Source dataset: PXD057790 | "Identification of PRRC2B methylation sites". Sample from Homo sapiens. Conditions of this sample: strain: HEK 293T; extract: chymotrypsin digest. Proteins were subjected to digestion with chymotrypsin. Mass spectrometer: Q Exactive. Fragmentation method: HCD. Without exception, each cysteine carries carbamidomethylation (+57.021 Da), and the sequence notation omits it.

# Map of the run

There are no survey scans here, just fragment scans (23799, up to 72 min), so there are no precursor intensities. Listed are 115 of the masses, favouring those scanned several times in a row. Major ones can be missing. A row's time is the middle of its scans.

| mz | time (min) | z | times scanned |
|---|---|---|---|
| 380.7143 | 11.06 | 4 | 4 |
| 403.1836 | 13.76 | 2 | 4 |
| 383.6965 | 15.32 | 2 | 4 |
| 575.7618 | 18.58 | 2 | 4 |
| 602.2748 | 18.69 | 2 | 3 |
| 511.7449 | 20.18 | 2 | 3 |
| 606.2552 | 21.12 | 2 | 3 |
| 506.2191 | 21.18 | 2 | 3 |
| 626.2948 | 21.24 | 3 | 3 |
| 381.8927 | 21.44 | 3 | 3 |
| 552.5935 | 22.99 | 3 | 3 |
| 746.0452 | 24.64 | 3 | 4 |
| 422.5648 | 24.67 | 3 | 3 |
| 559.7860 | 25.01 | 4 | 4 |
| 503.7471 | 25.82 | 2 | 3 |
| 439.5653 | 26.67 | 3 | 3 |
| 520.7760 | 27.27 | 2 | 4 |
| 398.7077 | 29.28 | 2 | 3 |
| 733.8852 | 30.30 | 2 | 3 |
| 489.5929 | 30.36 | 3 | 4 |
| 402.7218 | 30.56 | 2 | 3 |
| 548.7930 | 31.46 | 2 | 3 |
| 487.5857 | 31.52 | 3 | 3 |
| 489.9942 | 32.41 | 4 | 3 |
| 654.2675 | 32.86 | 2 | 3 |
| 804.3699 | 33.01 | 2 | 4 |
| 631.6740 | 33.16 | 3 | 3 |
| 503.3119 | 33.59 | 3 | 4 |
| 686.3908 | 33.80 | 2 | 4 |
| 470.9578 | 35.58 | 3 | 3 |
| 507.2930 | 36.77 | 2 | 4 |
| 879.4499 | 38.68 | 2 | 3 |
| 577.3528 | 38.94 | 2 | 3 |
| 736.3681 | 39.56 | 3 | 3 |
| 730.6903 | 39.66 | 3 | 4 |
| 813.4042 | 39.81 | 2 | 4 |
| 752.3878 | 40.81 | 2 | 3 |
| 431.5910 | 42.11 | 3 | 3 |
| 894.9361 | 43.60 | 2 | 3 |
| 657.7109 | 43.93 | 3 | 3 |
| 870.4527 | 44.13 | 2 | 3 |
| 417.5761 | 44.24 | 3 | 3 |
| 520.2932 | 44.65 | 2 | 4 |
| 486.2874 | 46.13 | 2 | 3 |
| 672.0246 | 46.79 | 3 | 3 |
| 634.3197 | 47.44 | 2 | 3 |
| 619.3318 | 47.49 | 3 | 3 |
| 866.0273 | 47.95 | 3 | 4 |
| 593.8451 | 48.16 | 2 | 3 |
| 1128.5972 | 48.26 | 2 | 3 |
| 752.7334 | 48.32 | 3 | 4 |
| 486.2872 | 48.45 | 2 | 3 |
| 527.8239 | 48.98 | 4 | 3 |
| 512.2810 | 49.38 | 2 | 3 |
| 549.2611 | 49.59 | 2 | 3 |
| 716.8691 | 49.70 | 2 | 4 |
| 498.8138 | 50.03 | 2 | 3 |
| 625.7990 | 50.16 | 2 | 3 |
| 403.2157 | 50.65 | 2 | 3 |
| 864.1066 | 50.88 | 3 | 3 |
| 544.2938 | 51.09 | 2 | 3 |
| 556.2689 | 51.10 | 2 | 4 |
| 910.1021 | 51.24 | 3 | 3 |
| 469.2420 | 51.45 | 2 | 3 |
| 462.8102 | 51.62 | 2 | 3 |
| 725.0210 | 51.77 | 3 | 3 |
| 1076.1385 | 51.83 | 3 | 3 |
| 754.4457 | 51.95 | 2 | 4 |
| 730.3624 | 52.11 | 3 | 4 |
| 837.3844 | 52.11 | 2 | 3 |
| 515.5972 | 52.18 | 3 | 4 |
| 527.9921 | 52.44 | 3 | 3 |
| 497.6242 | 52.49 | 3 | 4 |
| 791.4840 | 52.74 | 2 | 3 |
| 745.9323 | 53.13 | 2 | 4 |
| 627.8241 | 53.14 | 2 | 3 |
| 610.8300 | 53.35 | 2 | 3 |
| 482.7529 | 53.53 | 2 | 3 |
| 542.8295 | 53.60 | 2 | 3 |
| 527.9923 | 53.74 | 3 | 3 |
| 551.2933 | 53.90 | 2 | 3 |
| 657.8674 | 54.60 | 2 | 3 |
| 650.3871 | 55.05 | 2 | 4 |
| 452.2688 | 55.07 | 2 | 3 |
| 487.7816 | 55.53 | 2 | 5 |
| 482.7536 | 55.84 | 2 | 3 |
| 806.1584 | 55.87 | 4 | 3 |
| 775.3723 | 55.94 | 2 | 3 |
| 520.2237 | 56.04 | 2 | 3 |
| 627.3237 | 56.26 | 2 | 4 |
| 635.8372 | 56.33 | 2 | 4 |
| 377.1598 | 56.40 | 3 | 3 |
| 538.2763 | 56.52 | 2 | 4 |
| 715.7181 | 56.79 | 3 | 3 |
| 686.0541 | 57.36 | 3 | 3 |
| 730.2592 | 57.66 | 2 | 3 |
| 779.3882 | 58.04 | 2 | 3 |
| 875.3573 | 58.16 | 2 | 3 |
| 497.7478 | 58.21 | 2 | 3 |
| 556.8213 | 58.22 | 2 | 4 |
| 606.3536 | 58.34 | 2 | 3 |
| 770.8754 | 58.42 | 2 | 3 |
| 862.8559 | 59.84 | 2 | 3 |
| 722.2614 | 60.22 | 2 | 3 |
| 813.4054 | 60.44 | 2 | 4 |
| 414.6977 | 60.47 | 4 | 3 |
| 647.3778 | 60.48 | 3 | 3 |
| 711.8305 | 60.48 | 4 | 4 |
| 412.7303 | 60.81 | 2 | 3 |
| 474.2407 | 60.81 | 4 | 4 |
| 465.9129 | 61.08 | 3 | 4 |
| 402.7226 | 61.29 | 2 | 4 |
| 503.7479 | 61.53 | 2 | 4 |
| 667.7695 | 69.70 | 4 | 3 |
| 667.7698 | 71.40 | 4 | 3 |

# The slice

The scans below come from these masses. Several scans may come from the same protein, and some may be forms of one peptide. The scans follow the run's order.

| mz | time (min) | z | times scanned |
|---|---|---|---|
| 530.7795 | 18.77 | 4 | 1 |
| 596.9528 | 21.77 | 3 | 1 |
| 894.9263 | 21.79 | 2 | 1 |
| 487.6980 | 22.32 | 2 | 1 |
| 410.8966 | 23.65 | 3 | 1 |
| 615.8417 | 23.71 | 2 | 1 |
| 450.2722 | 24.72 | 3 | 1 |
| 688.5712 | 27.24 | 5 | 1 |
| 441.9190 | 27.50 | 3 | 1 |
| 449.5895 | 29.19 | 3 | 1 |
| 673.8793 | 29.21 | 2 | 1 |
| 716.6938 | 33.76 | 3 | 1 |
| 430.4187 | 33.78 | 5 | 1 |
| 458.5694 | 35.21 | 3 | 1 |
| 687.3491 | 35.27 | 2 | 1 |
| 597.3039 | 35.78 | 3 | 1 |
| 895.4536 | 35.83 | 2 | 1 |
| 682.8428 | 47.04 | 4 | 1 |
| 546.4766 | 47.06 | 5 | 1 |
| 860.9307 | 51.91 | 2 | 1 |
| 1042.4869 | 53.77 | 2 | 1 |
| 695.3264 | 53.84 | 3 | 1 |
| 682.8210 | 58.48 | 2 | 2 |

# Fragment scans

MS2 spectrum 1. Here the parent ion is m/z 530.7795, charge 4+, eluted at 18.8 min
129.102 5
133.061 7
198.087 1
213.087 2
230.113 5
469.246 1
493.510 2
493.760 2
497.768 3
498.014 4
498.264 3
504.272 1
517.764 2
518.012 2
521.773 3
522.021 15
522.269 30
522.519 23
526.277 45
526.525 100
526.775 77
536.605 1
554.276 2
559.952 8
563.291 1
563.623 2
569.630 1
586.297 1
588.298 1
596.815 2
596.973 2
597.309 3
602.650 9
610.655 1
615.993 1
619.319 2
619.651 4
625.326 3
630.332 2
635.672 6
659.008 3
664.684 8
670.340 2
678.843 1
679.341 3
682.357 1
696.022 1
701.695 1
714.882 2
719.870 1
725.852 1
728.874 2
Peak assignments: 133.061 y1, 230.113 y2, 682.357 y6, 596.815 y11++, 725.852 y13++, 559.952 y15+++, 602.650 y16+++, 635.672 y17+++, 664.684 y18+++, 719.870 b13++, 213.087 y2-NH3, 588.298 y11-NH3++, 198.087 b2-H2O, 526.277 precursor-H2O++++, 526.525 precursor-NH3++++, 526.775 precursor-NH3++++ isotope
Proposed peptide: QSVKAREEGRAPEQRPAPN - secure, 99%
Source protein: Parafibromin (CDC73, Q6P1J9)

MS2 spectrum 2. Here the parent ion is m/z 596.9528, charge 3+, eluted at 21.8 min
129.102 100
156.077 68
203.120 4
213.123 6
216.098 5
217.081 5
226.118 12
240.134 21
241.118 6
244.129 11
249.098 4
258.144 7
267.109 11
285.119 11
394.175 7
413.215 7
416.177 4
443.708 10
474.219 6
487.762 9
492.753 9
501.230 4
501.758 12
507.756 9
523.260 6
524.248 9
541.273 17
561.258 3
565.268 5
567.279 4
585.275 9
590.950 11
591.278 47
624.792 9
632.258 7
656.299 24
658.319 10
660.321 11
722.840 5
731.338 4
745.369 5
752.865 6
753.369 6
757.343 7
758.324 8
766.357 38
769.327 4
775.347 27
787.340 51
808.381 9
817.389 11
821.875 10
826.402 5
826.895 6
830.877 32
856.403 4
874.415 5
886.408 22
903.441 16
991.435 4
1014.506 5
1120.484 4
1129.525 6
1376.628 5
Peak assignments: 156.077 y1, 285.119 y2, 413.215 y3, 541.273 y4, 656.299 y5, 787.340 y6, 394.175 y6++, 886.408 y7, 443.708 y7++, 1014.506 y8, 507.756 y8++, 1129.525 y9, 565.268 y9++, 658.319 y11++, 722.840 y12++, 766.357 y13++, 830.877 y14++, 258.144 b2, 474.219 b4, 660.321 b6, 775.347 b7, 903.441 b8, 501.758 b9++, 567.279 b10++, 624.792 b11++, 1376.628 b12, 752.865 b13++, 817.389 b14++, 267.109 y2-H2O, 523.260 y4-H2O, 524.248 y4-NH3, 769.327 y6-H2O, 821.875 y14-H2O++, 240.134 b2-H2O, 241.118 b2-NH3, 758.324 b7-NH3, 492.753 b9-H2O++, 808.381 b14-H2O++, 590.950 precursor-H2O+++, 591.278 precursor-NH3+++, 217.081 internal ES, 244.129 internal DK, 501.230 internal DQKE, 753.369 b13++ isotope
Proposed peptide: KESESVDKVMDQKEH - secure, 99%
Source protein: Heterogeneous nuclear ribonucleoprotein D0 (HNRNPD, Q14103)

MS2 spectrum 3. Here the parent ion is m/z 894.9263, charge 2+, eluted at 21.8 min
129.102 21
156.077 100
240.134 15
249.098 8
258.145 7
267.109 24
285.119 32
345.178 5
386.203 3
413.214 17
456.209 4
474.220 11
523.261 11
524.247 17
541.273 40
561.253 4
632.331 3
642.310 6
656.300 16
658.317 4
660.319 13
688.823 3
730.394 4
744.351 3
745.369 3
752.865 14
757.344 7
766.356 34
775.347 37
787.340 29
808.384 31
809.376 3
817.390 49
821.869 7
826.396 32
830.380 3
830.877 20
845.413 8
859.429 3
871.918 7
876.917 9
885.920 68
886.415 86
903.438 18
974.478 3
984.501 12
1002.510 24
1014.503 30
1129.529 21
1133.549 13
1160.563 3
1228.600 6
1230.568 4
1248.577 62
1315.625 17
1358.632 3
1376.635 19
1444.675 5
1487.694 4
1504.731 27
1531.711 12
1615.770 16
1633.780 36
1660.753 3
The same neutral mass as scan 2, in a different charge state and at about the same time. The peaks in common include scan 2's y5, y6, y7, y8, y9, y11++, y13++ and y14++.
Peak assignments: 156.077 y1, 285.119 y2, 413.214 y3, 541.273 y4, 656.300 y5, 787.340 y6, 886.415 y7, 1014.503 y8, 1129.529 y9, 1228.600 y10, 1315.625 y11, 658.317 y11++, 1444.675 y12, 1531.711 y13, 766.356 y13++, 1660.753 y14, 830.877 y14++, 258.145 b2, 345.178 b3, 474.220 b4, 561.253 b5, 660.319 b6, 775.347 b7, 903.438 b8, 1002.510 b9, 1133.549 b10, 1248.577 b11, 1376.635 b12, 688.823 b12++, 1504.731 b13, 752.865 b13++, 1633.780 b14, 817.390 b14++, 267.109 y2-H2O, 523.261 y4-H2O, 524.247 y4-NH3, 821.869 y14-H2O++, 240.134 b2-H2O, 456.209 b4-H2O, 642.310 b6-H2O, 984.501 b9-H2O, 1230.568 b11-H2O, 1358.632 b12-H2O, 1487.694 b13-NH3, 744.351 b13-NH3++, 1615.770 b14-H2O, 808.384 b14-H2O++, 885.920 precursor-H2O++, 386.203 internal QKE
Proposed peptide: KESESVDKVMDQKEH - secure, 99%
Source protein: Heterogeneous nuclear ribonucleoprotein D0 (HNRNPD, Q14103)

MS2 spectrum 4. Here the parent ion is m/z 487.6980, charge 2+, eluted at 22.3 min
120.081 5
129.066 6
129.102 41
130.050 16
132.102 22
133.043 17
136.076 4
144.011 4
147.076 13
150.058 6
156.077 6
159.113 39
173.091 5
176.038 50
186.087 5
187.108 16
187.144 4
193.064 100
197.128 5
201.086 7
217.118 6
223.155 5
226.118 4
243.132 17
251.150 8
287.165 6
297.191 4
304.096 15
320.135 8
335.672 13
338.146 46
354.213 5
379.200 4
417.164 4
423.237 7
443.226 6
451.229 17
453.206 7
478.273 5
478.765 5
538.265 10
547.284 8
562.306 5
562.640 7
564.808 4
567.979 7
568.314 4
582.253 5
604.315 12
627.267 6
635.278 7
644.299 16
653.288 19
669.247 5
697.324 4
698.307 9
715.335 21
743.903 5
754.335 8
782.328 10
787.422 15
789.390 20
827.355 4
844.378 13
Peak assignments: none
Proposed peptide: unidentified

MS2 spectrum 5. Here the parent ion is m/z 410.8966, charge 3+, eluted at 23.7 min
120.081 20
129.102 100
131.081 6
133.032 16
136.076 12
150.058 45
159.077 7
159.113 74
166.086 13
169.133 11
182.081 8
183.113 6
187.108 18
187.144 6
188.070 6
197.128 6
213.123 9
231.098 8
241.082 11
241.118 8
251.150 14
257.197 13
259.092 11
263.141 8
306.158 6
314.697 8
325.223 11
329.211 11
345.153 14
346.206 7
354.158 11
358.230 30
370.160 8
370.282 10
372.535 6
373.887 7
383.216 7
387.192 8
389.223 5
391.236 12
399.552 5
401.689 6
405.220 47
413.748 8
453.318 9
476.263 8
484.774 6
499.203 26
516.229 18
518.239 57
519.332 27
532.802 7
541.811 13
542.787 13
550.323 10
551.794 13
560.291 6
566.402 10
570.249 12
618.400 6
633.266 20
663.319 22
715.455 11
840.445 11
Peak assignments: 150.058 y1, 263.141 y2, 391.236 y3, 519.332 y4, 618.400 y5, 715.455 y6, 358.230 y6++, 551.794 y9++, 516.229 b4, 840.445 b7, 484.774 b8++, 413.748 y7-H2O++, 542.787 y9-H2O++, 241.118 b2-NH3, 370.160 b3-NH3, 499.203 b4-NH3, 476.263 b8-NH3++, 532.802 b9-NH3++, 405.220 precursor-NH3+++, 325.223 internal PVK, 370.282 internal KKI, 453.318 internal PVKK, 566.402 internal PVKKI
Proposed peptide: KEEEPVKKIM - secure, 99%
Source protein: Heterogeneous nuclear ribonucleoprotein D0 (HNRNPD, Q14103)

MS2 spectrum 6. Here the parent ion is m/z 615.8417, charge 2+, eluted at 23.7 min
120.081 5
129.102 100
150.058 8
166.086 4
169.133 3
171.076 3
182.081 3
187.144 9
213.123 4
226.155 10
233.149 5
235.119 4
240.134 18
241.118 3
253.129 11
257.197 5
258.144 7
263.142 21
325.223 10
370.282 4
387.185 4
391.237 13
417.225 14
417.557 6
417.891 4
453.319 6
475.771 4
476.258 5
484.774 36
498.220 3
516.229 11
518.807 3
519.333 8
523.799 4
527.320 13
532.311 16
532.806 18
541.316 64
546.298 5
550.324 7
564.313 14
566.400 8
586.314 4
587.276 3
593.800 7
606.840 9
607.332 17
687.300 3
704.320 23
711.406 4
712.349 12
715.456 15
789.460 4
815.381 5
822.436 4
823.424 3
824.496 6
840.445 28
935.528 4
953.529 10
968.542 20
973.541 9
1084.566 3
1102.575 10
Same neutral mass as scan 5, in a different charge state and at about the same time. Shared peaks include scan 5's b4, b7, b8++, y1, y2, y3, y4 and y6.
Peak assignments: 150.058 y1, 263.142 y2, 391.237 y3, 519.333 y4, 715.456 y6, 973.541 y8, 1102.575 y9, 258.144 b2, 387.185 b3, 516.229 b4, 712.349 b6, 840.445 b7, 968.542 b8, 484.774 b8++, 541.316 b9++, 1084.566 y9-H2O, 240.134 b2-H2O, 241.118 b2-NH3, 498.220 b4-H2O, 822.436 b7-H2O, 823.424 b7-NH3, 475.771 b8-H2O++, 476.258 b8-NH3++, 532.311 b9-H2O++, 532.806 b9-NH3++, 606.840 precursor-H2O++, 607.332 precursor-NH3++, 257.197 internal KK, 325.223 internal PVK, 370.282 internal KKI, 453.319 internal PVKK, 566.400 internal PVKKI
Proposed peptide: KEEEPVKKIM - secure, 99%
Source protein: Heterogeneous nuclear ribonucleoprotein D0 (HNRNPD, Q14103)

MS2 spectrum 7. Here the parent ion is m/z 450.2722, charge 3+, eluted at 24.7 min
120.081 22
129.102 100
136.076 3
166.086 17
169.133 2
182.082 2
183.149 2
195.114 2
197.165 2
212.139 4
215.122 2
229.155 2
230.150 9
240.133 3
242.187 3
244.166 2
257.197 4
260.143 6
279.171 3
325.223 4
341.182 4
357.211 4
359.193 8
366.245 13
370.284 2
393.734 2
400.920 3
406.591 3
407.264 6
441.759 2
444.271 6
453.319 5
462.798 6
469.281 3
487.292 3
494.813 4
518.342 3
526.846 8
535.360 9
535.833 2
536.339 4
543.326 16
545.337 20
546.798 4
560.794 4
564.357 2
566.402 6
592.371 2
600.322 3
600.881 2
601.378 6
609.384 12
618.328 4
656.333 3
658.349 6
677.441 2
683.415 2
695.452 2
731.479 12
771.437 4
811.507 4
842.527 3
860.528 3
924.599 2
Peak assignments: 166.086 y1, 279.171 y2, 407.264 y3, 535.360 y4, 731.479 y6, 366.245 y6++, 860.528 y7, 494.813 y8++, 545.337 y9++, 609.384 y10++, 406.591 y10+++, 260.143 b2, 618.328 b5, 592.371 b10++, 600.322 b5-H2O, 444.271 precursor-H2O+++, 325.223 internal PVK, 341.182 internal TKE-H2O, 359.193 internal TKE, 370.284 internal KKI, 453.319 internal PVKK, 566.402 internal PVKKI, 120.081 Imm-F
Proposed peptide: MKTKEPVKKIF - secure, 99%
Source protein: Heterogeneous nuclear ribonucleoprotein D0 (HNRNPD, Q14103)

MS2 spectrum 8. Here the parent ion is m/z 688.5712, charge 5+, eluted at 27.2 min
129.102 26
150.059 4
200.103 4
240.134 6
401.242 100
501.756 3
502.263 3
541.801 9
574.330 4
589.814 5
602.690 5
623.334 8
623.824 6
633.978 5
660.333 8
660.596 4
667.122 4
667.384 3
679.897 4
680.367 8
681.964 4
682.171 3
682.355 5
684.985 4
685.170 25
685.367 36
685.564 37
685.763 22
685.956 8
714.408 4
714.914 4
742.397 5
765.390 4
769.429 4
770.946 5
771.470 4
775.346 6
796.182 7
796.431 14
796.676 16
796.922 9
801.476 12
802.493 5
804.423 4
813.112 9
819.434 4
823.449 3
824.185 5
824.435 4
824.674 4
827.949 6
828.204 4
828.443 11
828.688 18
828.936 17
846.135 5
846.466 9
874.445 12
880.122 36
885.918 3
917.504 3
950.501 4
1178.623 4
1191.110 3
Peak assignments: 150.059 y1, 801.476 y7, 401.242 y7++, 714.408 y13++, 770.946 y14++, 602.690 y16+++, 769.429 y20+++, 813.112 y21+++, 846.135 y22+++, 775.346 b7, 501.756 b9++, 885.918 b15++, 880.122 b23+++, 240.134 b2-H2O, 685.170 precursor-NH3^5, 685.367 precursor-NH3^5 isotope, 685.564 precursor-NH3^5 2nd isotope, 685.763 precursor-NH3^5 3rd isotope, 714.914 y13++ isotope, 846.466 y22+++ isotope
Proposed peptide: KESESVDKVMDQKEHKLNGKVIDPKRAKAM - probable, 90%
Source protein: Heterogeneous nuclear ribonucleoprotein D0 (HNRNPD, Q14103)

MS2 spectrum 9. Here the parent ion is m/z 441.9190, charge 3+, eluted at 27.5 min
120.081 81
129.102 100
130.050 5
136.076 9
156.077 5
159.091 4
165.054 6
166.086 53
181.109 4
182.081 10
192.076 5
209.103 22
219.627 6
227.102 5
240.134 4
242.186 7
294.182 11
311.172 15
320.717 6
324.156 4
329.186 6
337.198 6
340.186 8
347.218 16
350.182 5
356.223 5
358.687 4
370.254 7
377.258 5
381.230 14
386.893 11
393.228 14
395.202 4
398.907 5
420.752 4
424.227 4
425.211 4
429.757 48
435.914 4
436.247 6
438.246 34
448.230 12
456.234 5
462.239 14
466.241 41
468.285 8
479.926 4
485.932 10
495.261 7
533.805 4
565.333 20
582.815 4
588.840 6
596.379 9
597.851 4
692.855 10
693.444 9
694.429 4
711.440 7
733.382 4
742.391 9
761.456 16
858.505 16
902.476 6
Peak assignments: 166.086 y1, 294.182 y2, 761.456 y6, 381.230 y6++, 858.505 y7, 429.757 y7++, 533.805 y9++, 597.851 y10++, 398.907 y10+++, 130.050 b1, 329.186 b3, 466.241 b4, 395.202 b7++, 902.476 b8, 420.752 y7-H2O++, 588.840 y10-H2O++, 240.134 b2-H2O, 311.172 b3-H2O, 448.230 b4-H2O, 438.246 a4, 435.914 precursor-H2O+++, 436.247 precursor-NH3+++, 181.109 internal AH-CO, 209.103 internal AH, 227.102 internal PE, 242.186 internal LK, 324.156 internal PPE, 337.198 internal KAH, 340.186 internal PEL, 468.285 internal PELK, 565.333 internal PPELK, 596.379 internal PELKK, 120.081 Imm-F
Proposed peptide: (ac)-SKAHPPELKKF - secure, 99%
Source protein: Putative small nuclear ribonucleoprotein G-like protein 15 (SNRPGP15, A8MWD9) (or a close relative)

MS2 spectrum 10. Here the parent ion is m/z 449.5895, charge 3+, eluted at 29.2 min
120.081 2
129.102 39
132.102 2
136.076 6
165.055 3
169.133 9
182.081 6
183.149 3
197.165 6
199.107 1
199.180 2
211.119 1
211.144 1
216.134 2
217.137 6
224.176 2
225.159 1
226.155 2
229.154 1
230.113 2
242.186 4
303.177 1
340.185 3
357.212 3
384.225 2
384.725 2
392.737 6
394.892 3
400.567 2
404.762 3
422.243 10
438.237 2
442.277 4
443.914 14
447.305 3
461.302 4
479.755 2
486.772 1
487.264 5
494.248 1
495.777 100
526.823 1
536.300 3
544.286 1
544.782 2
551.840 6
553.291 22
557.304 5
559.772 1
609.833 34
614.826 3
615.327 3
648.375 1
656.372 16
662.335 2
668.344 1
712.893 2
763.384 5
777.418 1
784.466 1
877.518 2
Peak assignments: 340.185 y6++, 495.777 y9++, 553.291 y10++, 609.833 y11++, 242.186 b2, 357.212 b3, 662.335 y6-NH3, 763.384 y7-NH3, 486.772 y9-H2O++, 487.264 y9-NH3++, 544.286 y10-H2O++, 544.782 y10-NH3++, 224.176 b2-H2O, 225.159 b2-NH3, 443.914 precursor-NH3+++, 183.149 internal PI-CO, 211.144 internal PI, 120.081 Imm-F
Proposed peptide: KLDPITGRSRGF - probable, 90%
Source protein: Heterogeneous nuclear ribonucleoprotein D0 (HNRNPD, Q14103)

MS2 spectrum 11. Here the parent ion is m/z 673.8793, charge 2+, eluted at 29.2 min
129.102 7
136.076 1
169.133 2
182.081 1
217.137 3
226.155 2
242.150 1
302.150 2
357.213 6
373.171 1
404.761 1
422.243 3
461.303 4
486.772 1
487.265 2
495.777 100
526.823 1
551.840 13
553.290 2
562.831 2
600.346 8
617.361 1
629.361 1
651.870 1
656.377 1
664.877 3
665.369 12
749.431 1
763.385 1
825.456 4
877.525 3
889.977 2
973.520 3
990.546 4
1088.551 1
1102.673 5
The same neutral mass as scan 10, in a different charge state and at about the same time. Shared peaks include that scan's b3, y9++ and y10++.
Peak assignments: 990.546 y9, 495.777 y9++, 553.290 y10++, 357.213 b3, 562.831 b10++, 763.385 y7-NH3, 973.520 y9-NH3, 486.772 y9-H2O++, 487.265 y9-NH3++, 1088.551 y10-NH3, 664.877 precursor-H2O++, 665.369 precursor-NH3++
Proposed peptide: KLDPITGRSRGF - probable, 90%
Source protein: Heterogeneous nuclear ribonucleoprotein D0 (HNRNPD, Q14103)

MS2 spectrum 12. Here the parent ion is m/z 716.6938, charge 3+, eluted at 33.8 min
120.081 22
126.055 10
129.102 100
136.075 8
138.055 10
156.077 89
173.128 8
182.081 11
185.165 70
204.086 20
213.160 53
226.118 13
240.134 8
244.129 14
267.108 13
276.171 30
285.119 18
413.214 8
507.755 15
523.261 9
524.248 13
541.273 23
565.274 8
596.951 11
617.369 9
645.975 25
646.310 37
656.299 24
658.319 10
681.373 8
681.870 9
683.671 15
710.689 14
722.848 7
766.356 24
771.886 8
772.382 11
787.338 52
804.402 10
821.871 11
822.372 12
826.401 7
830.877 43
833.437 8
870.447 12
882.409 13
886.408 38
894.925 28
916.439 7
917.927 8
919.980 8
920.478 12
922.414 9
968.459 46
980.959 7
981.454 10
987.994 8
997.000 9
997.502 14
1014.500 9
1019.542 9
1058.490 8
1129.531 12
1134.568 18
Relative to scan 3, the neutral mass is about 359.22 Da heavier. Recurring here: scan 3's y5, y6, y7, y8, y9, y11++, y13++ and y14++. Moved by the same mass: scan 3's b2 to 617.369 (b5 here), b4 to 833.437 (b7 here), b5 to 920.478 (b8 here), b6 to 1019.542 (b9 here), b7 to 1134.568 (b10 here).
Peak assignments: 156.077 y1, 285.119 y2, 413.214 y3, 541.273 y4, 656.299 y5, 787.338 y6, 886.408 y7, 1014.500 y8, 507.755 y8++, 1129.531 y9, 565.274 y9++, 658.319 y11++, 766.356 y13++, 830.877 y14++, 894.925 y15++, 596.951 y15+++, 968.459 y16++, 645.975 y16+++, 683.671 y17+++, 213.160 b2, 617.369 b5, 833.437 b7, 920.478 b8, 1019.542 b9, 1134.568 b10, 681.373 b12++, 804.402 b14++, 997.000 b17++, 267.108 y2-H2O, 523.261 y4-H2O, 524.248 y4-NH3, 821.871 y14-H2O++, 987.994 b17-H2O++, 185.165 a2, 710.689 precursor-H2O+++, 244.129 internal DK, 276.171 internal FK, 120.081 Imm-F, 646.310 y16+++ isotope, 681.870 b12++ isotope, 822.372 y14-H2O++ isotope, 997.502 b17++ isotope
Proposed peptide: VLFKESESVDKVMDQKEH - secure, 99%
Source protein: Heterogeneous nuclear ribonucleoprotein D0 (HNRNPD, Q14103)

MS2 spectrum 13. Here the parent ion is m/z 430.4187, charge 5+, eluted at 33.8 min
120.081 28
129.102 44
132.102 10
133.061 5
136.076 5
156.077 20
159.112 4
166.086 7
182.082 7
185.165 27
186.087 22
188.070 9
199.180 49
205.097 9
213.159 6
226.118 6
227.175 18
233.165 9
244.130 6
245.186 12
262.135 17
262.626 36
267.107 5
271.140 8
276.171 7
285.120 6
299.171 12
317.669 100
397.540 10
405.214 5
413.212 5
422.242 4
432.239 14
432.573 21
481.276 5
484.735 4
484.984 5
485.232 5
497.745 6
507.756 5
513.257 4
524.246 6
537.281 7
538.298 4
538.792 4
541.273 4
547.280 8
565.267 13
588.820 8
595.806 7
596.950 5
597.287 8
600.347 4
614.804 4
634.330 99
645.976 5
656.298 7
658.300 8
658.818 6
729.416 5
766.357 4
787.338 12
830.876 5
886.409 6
The same neutral mass as scan 12, in a different charge state and at about the same time. Shared peaks include scan 12's y6, y7, y8++, y9++, y13++, y14++, y15+++ and y16+++.
Peak assignments: 156.077 y1, 285.120 y2, 413.212 y3, 541.273 y4, 271.140 y4++, 656.298 y5, 787.338 y6, 886.409 y7, 507.756 y8++, 565.267 y9++, 614.804 y10++, 766.357 y13++, 830.876 y14++, 596.950 y15+++, 645.976 y16+++, 213.159 b2, 267.107 y2-H2O, 524.246 y4-NH3, 262.135 y4-H2O++, 262.626 y4-NH3++, 185.165 a2, 405.214 internal FKE, 120.081 Imm-F, 597.287 y15+++ isotope
Proposed peptide: VLFKESESVDKVMDQKEH - secure, 99%
Source protein: Heterogeneous nuclear ribonucleoprotein D0 (HNRNPD, Q14103)

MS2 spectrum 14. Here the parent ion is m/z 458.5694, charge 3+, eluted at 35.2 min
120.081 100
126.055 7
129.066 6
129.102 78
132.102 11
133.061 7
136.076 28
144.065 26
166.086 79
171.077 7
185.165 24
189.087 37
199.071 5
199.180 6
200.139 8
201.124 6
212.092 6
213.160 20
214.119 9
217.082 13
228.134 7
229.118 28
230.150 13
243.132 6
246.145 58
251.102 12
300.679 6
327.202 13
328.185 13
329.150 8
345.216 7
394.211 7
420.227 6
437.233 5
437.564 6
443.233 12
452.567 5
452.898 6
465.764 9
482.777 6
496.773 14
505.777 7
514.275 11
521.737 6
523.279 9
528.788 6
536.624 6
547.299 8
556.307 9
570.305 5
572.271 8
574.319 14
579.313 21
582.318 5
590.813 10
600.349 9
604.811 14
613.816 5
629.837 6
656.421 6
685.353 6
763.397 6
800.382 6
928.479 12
Peak assignments: 166.086 y1, 329.150 y2, 572.271 y4, 685.353 y5, 800.382 y6, 928.479 y7, 528.788 y8++, 579.313 y9++, 629.837 y10++, 420.227 y10+++, 217.082 b2, 574.319 b5, 465.764 b8++, 523.279 b9++, 604.811 b10++, 570.305 y9-H2O++, 199.071 b2-H2O, 556.307 b5-H2O, 514.275 b9-H2O++, 189.087 a2, 452.567 precursor-H2O+++, 452.898 precursor-NH3+++, 201.124 internal DL-CO, 229.118 internal DL, 230.150 internal TK, 120.081 Imm-F, 136.076 Imm-Y
Proposed peptide: DTTKKDLKDYF - secure, 99%
Source protein: Heterogeneous nuclear ribonucleoprotein D0 (HNRNPD, Q14103)

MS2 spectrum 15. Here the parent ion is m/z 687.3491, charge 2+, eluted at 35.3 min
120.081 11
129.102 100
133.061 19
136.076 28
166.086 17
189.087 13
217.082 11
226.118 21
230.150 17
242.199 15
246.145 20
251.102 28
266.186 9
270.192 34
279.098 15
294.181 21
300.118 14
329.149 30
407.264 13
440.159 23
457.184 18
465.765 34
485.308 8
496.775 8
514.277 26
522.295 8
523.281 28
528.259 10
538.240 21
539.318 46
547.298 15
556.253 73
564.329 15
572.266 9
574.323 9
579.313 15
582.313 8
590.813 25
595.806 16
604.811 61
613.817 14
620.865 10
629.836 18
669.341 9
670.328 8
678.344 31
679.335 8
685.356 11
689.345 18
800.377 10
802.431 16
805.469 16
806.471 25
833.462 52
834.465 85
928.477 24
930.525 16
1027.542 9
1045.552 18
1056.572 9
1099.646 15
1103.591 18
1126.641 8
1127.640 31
The same neutral mass as scan 14, in a different charge state and at about the same time. The peaks in common include scan 14's y1, y2, y4, y5, y6, y7, y9++ and y10++.
Peak assignments: 166.086 y1, 329.149 y2, 572.266 y4, 685.356 y5, 800.377 y6, 928.477 y7, 1056.572 y8, 579.313 y9++, 629.836 y10++, 217.082 b2, 574.323 b5, 689.345 b6, 802.431 b7, 930.525 b8, 465.765 b8++, 1045.552 b9, 523.281 b9++, 604.811 b10++, 300.118 b3-H2O, 1027.542 b9-H2O, 514.277 b9-H2O++, 595.806 b10-H2O++, 189.087 a2, 678.344 precursor-H2O++, 485.308 internal KKDL, 120.081 Imm-F, 136.076 Imm-Y
Proposed peptide: DTTKKDLKDYF - secure, 99%
Source protein: Heterogeneous nuclear ribonucleoprotein D0 (HNRNPD, Q14103)

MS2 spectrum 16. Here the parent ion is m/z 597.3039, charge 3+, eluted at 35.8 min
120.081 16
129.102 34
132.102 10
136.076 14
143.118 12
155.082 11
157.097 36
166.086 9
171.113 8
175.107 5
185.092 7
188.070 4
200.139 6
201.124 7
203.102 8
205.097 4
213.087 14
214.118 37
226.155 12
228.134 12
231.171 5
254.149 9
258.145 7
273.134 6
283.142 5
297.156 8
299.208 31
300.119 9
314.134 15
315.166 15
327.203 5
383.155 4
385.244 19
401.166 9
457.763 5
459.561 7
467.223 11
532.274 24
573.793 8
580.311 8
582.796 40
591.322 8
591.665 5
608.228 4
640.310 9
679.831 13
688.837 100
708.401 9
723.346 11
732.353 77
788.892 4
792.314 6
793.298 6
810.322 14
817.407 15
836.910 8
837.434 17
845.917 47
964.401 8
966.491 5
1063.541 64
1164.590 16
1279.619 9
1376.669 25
Peak assignments: 467.223 y3, 580.311 y4, 708.401 y5, 966.491 y7, 1063.541 y8, 532.274 y8++, 1164.590 y9, 582.796 y9++, 1279.619 y10, 640.310 y10++, 1376.669 y11, 688.837 y11++, 732.353 y12++, 788.892 y13++, 817.407 y14++, 845.917 y15++, 157.097 b2, 214.118 b3, 327.203 b4, 573.793 y9-H2O++, 679.831 y11-H2O++, 723.346 y12-H2O++, 836.910 y15-H2O++, 129.102 a2, 299.208 a4, 143.118 internal GL-CO, 171.113 internal GL, 185.092 internal SP, 201.124 internal LS, 213.087 internal PD, 228.134 internal GGL, 258.145 internal EK, 300.119 internal SPD, 314.134 internal PDT, 315.166 internal GGLS, 401.166 internal SPDT, 136.076 Imm-Y
Proposed peptide: VGGLSPDTPEEKIREY - secure, 99%
Source protein: Heterogeneous nuclear ribonucleoprotein D0 (HNRNPD, Q14103)

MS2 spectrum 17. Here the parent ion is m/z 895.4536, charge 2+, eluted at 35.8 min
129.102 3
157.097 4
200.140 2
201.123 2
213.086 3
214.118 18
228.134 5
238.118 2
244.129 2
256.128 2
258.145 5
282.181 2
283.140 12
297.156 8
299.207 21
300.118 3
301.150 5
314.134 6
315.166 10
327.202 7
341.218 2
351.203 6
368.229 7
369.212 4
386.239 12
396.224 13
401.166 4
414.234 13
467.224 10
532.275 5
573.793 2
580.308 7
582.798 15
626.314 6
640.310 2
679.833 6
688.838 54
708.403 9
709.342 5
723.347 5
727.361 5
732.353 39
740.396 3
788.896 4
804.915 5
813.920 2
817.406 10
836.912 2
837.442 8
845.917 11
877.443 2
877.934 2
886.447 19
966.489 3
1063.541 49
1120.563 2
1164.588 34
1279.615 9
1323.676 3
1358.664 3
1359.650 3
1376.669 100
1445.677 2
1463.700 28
Same neutral mass as scan 16, at another charge and at about the same time. Recurring here: that scan's y10, y10++, y11, y11++, y12++, y13++, y14++ and y15++.
Peak assignments: 467.224 y3, 580.308 y4, 708.403 y5, 837.442 y6, 966.489 y7, 1063.541 y8, 532.275 y8++, 1164.588 y9, 582.798 y9++, 1279.615 y10, 640.310 y10++, 1376.669 y11, 688.838 y11++, 1463.700 y12, 732.353 y12++, 788.896 y13++, 817.406 y14++, 845.917 y15++, 157.097 b2, 214.118 b3, 327.202 b4, 414.234 b5, 626.314 b7, 727.361 b8, 1323.676 b13, 740.396 b14++, 804.915 b15++, 573.793 y9-H2O++, 1358.664 y11-H2O, 1359.650 y11-NH3, 679.833 y11-H2O++, 1445.677 y12-H2O, 723.347 y12-H2O++, 836.912 y15-H2O++, 396.224 b5-H2O, 129.102 a2, 299.207 a4, 386.239 a5, 886.447 precursor-H2O++, 201.123 internal LS, 213.086 internal PD, 228.134 internal GGL, 258.145 internal EK, 300.118 internal SPD, 314.134 internal PDT, 315.166 internal GGLS, 401.166 internal SPDT
Proposed peptide: VGGLSPDTPEEKIREY - secure, 99%
Source protein: Heterogeneous nuclear ribonucleoprotein D0 (HNRNPD, Q14103)

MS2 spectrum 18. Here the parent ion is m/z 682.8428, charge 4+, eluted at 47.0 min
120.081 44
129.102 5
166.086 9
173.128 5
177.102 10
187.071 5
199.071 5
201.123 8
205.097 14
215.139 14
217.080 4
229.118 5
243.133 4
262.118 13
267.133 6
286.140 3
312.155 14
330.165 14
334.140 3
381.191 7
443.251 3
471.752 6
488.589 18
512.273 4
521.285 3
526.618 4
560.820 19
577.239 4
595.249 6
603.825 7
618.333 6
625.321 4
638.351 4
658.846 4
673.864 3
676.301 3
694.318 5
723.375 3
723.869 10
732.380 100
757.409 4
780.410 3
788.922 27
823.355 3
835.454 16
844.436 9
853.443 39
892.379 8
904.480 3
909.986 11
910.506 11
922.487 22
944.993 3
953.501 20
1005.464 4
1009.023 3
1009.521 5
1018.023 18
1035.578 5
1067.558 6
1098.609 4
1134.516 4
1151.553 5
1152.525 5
Peak assignments: 166.086 y1, 560.820 y9++, 618.333 y10++, 732.380 y12++, 488.589 y12+++, 788.922 y13++, 853.443 y14++, 909.986 y15++, 953.501 y16++, 1018.023 y17++, 1067.558 y18++, 205.097 b2, 262.118 b3, 595.249 b6, 694.318 b7, 823.355 b8, 1152.525 b11, 723.375 y12-H2O++, 723.869 y12-NH3++, 780.410 y13-NH3++, 844.436 y14-H2O++, 944.993 y16-NH3++, 1009.023 y17-H2O++, 577.239 b6-H2O, 892.379 b9-H2O, 1005.464 b10-H2O, 1134.516 b11-H2O, 177.102 a2, 173.128 internal SI-CO, 187.071 internal GE, 199.071 internal ES-H2O, 201.123 internal SI, 215.139 internal IE-CO, 217.080 internal ES, 229.118 internal EV, 243.133 internal IE, 286.140 internal GEV, 312.155 internal ESI-H2O, 330.165 internal ESI, 334.140 internal FGE, 443.251 internal SIEL, 120.081 Imm-F, 1009.521 y17-H2O++ isotope
Proposed peptide: FGGFGEVESIELPMDNKTNKRRGF - secure, 99%
Source protein: Heterogeneous nuclear ribonucleoprotein D0 (HNRNPD, Q14103)

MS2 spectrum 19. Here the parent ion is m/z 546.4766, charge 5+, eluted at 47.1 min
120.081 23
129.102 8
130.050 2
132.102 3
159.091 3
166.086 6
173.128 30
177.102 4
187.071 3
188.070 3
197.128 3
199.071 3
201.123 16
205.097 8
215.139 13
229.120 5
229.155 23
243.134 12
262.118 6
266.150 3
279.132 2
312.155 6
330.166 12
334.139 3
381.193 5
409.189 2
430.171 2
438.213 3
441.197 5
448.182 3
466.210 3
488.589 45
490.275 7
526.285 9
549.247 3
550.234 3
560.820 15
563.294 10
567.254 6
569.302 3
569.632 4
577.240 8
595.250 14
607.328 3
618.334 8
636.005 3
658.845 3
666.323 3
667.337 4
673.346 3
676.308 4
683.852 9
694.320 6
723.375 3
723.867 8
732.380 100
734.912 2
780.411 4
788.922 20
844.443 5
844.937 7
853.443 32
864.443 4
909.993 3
The same neutral mass as scan 18, in a different charge state and at about the same time. Recurring here: that scan's y1, y9++, y10++, y12++, y12+++, y13++, y14++ and y15++.
Peak assignments: 166.086 y1, 560.820 y9++, 618.334 y10++, 683.852 y11++, 732.380 y12++, 488.589 y12+++, 788.922 y13++, 526.285 y13+++, 853.443 y14++, 569.302 y14+++, 909.993 y15++, 636.005 y16+++, 205.097 b2, 262.118 b3, 409.189 b4, 466.210 b5, 595.250 b6, 694.320 b7, 723.375 y12-H2O++, 723.867 y12-NH3++, 780.411 y13-NH3++, 844.443 y14-H2O++, 844.937 y14-NH3++, 577.240 b6-H2O, 676.308 b7-H2O, 177.102 a2, 381.193 a4, 438.213 a5, 567.254 a6, 666.323 a7, 173.128 internal SI-CO, 187.071 internal GE, 201.123 internal SI, 215.139 internal IE-CO, 229.120 internal EV, 243.134 internal IE, 312.155 internal ESI-H2O, 330.166 internal ESI, 334.139 internal FGE, 120.081 Imm-F, 569.632 y14+++ isotope
Proposed peptide: FGGFGEVESIELPMDNKTNKRRGF - secure, 99%
Source protein: Heterogeneous nuclear ribonucleoprotein D0 (HNRNPD, Q14103)

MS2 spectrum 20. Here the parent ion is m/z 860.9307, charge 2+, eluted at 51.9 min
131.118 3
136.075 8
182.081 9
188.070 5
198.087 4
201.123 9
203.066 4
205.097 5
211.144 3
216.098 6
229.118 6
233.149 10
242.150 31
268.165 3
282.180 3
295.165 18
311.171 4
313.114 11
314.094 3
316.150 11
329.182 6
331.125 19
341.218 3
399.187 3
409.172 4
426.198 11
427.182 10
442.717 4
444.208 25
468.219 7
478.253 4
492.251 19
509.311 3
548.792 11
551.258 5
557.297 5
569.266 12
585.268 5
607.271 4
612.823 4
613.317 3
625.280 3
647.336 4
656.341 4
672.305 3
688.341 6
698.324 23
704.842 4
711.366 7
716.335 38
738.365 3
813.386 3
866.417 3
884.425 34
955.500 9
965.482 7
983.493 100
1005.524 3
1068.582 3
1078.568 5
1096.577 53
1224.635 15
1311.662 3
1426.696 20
Peak assignments: 182.081 y1, 295.165 y2, 625.280 y5, 738.365 y6, 1005.524 y9, 468.219 b5, 569.266 b6, 716.335 b7, 813.386 b8, 884.425 b9, 442.717 b9++, 983.493 b10, 492.251 b10++, 1096.577 b11, 548.792 b11++, 1224.635 b12, 612.823 b12++, 1311.662 b13, 656.341 b13++, 1426.696 b14, 607.271 y5-H2O, 551.258 b6-H2O, 698.324 b7-H2O, 866.417 b9-H2O, 965.482 b10-H2O, 1078.568 b11-H2O, 647.336 b13-H2O++, 704.842 b14-H2O++, 688.341 a7, 955.500 a10, 1068.582 a11, 198.087 internal QS-H2O, 201.123 internal DL-CO, 203.066 internal SD, 216.098 internal QS, 229.118 internal DL, 242.150 internal LQ, 268.165 internal PAV, 311.171 internal LQS-H2O, 313.114 internal QSD-H2O, 316.150 internal SDL, 329.182 internal LQS, 331.125 internal QSD, 341.218 internal VLQ, 444.208 internal LQSD, 509.311 internal PAVLQ, 136.075 Imm-Y
Proposed peptide: SSGVHTFPAVLQSDLY - secure, 99%

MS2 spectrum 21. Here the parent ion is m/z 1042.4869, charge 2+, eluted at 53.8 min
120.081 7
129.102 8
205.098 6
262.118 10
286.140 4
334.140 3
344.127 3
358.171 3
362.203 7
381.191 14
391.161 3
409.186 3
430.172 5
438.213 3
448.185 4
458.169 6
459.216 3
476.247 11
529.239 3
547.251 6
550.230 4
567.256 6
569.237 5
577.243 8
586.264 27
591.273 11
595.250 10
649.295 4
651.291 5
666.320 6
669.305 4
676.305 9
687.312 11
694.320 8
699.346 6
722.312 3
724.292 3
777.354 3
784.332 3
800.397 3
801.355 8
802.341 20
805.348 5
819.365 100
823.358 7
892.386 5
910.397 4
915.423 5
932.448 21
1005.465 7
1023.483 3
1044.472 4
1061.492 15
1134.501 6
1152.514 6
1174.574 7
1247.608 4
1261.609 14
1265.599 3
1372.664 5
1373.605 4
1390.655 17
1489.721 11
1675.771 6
Relative to scan 18, the neutral mass is about 644.38 Da lighter. Recurring here: that scan's b2, b3, b6, b7, b8 and b11.
Peak assignments: 362.203 y3, 476.247 y4, 591.273 y5, 722.312 y6, 819.365 y7, 932.448 y8, 1061.492 y9, 1174.574 y10, 1261.609 y11, 1390.655 y12, 1489.721 y13, 1675.771 y15, 205.098 b2, 262.118 b3, 409.186 b4, 595.250 b6, 694.320 b7, 823.358 b8, 910.397 b9, 1023.483 b10, 1152.514 b11, 1265.599 b12, 459.216 y4-NH3, 801.355 y7-H2O, 802.341 y7-NH3, 915.423 y8-NH3, 1044.472 y9-NH3, 687.312 y12-NH3++, 577.243 b6-H2O, 676.305 b7-H2O, 805.348 b8-H2O, 892.386 b9-H2O, 1005.465 b10-H2O, 1134.501 b11-H2O, 381.191 a4, 567.256 a6, 666.320 a7, 286.140 internal GEV, 334.140 internal FGE, 344.127 internal PMD, 358.171 internal DNK, 391.161 internal GFGE, 458.169 internal PMDN, 586.264 internal PMDNK, 120.081 Imm-F
Proposed peptide: FGGFGEVESIELPMDNKTN - secure, 99%
Source protein: Heterogeneous nuclear ribonucleoprotein D0 (HNRNPD, Q14103)

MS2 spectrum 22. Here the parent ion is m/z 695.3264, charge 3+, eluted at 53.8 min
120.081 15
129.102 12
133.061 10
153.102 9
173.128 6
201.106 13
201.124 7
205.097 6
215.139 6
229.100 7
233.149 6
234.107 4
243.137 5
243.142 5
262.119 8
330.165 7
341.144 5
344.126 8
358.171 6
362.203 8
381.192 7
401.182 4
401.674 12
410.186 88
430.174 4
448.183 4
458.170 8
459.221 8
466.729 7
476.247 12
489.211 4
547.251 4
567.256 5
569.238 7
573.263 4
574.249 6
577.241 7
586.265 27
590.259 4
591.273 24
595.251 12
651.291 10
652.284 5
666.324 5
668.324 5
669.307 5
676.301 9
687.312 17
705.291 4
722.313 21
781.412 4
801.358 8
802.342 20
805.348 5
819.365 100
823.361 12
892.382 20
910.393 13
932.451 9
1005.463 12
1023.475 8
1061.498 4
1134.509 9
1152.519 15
Same neutral mass as scan 21, in a different charge state and at about the same time. Shared peaks include that scan's b11, y3, y4, y5, y6, y7, y8 and y9.
Peak assignments: 133.061 y1, 234.107 y2, 362.203 y3, 476.247 y4, 591.273 y5, 722.313 y6, 819.365 y7, 410.186 y7++, 932.451 y8, 466.729 y8++, 1061.498 y9, 205.097 b2, 262.119 b3, 595.251 b6, 823.361 b8, 910.393 b9, 1023.475 b10, 1152.519 b11, 459.221 y4-NH3, 573.263 y5-H2O, 574.249 y5-NH3, 705.291 y6-NH3, 801.358 y7-H2O, 802.342 y7-NH3, 401.182 y7-H2O++, 401.674 y7-NH3++, 687.312 y12-NH3++, 577.241 b6-H2O, 805.348 b8-H2O, 892.382 b9-H2O, 1005.463 b10-H2O, 1134.509 b11-H2O, 567.256 a6, 173.128 internal SI-CO, 201.106 internal PM-CO, 201.124 internal SI, 229.100 internal PM, 330.165 internal ESI, 344.126 internal PMD, 358.171 internal DNK, 458.170 internal PMDN, 489.211 internal MDNK, 586.265 internal PMDNK, 120.081 Imm-F
Proposed peptide: FGGFGEVESIELPMDNKTN - secure, 99%
Source protein: Heterogeneous nuclear ribonucleoprotein D0 (HNRNPD, Q14103)

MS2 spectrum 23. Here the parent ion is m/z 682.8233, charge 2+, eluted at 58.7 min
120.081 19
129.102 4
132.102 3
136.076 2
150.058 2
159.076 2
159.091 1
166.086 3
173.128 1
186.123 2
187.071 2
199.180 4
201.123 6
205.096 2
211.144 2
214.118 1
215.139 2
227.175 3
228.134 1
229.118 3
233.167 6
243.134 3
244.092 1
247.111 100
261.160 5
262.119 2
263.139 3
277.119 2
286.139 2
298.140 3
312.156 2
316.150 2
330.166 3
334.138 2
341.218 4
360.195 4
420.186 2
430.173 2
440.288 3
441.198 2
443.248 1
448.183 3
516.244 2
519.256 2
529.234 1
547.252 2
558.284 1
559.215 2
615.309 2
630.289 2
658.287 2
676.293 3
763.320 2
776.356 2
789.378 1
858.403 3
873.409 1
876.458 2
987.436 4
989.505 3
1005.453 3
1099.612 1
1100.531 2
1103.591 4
Peak assignments: 150.058 y1, 247.111 y2, 360.195 y3, 262.119 b3, 448.183 b5, 547.252 b6, 676.293 b7, 763.320 b8, 1005.453 b10, 430.173 b5-H2O, 658.287 b7-H2O, 858.403 b9-H2O, 987.436 b10-H2O, 1100.531 b11-H2O, 420.186 a5, 519.256 a6, 159.076 internal GE-CO, 173.128 internal SI-CO, 187.071 internal GE, 201.123 internal SI, 205.096 internal GF, 211.144 internal LP, 215.139 internal IE-CO, 229.118 internal EV, 243.134 internal IE, 286.139 internal GEV, 298.140 internal VES-H2O, 312.156 internal ESI-H2O, 316.150 internal VES, 330.166 internal ESI, 334.138 internal FGE, 443.248 internal SIEL, 120.081 Imm-F
Proposed peptide: GGFGEVESIELPM - secure, 99%
Source protein: Heterogeneous nuclear ribonucleoprotein D0 (HNRNPD, Q14103)

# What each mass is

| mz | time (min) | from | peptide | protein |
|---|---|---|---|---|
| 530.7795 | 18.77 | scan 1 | QSVKAREEGRAPEQRPAPN | CDC73 |
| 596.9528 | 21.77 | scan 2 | KESESVDKVMDQKEH | HNRNPD |
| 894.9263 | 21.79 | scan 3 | KESESVDKVMDQKEH | HNRNPD |
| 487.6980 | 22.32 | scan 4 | unknown | - |
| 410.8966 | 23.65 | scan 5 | KEEEPVKKIM | HNRNPD |
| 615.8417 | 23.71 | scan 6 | KEEEPVKKIM | HNRNPD |
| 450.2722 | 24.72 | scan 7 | MKTKEPVKKIF | HNRNPD |
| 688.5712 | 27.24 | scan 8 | KESESVDKVMDQKEHKLNGKVIDPKRAKAM | HNRNPD |
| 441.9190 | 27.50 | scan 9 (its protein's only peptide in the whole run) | (ac)-SKAHPPELKKF | SNRPGP15 (or a close relative) (rests on one peptide) |
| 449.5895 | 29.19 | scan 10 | KLDPITGRSRGF | HNRNPD |
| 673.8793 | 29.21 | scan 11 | KLDPITGRSRGF | HNRNPD |
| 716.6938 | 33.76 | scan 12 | VLFKESESVDKVMDQKEH | HNRNPD |
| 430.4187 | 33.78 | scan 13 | VLFKESESVDKVMDQKEH | HNRNPD |
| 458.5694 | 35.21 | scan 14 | DTTKKDLKDYF | HNRNPD |
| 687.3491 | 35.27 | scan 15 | DTTKKDLKDYF | HNRNPD |
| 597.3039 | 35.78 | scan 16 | VGGLSPDTPEEKIREY | HNRNPD |
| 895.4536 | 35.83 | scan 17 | VGGLSPDTPEEKIREY | HNRNPD |
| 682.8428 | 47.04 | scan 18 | FGGFGEVESIELPMDNKTNKRRGF | HNRNPD |
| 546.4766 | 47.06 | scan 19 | FGGFGEVESIELPMDNKTNKRRGF | HNRNPD |
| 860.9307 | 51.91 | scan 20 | SSGVHTFPAVLQSDLY | - |
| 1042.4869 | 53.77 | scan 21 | FGGFGEVESIELPMDNKTN | HNRNPD |
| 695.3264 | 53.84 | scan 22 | FGGFGEVESIELPMDNKTN | HNRNPD |
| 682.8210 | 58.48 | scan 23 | GGFGEVESIELPM | HNRNPD |

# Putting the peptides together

- Scans 2, 3, 5, 6, 7, 8, 10, 11, 12, 13, 14, 15, 16, 17, 18, 19, 21, 22 and 23: 11 peptides of Heterogeneous nuclear ribonucleoprotein D0 (HNRNPD, Q14103). These scans cover residues 107-117, 129-140, 143-225 and 231-240 of its 355 residues.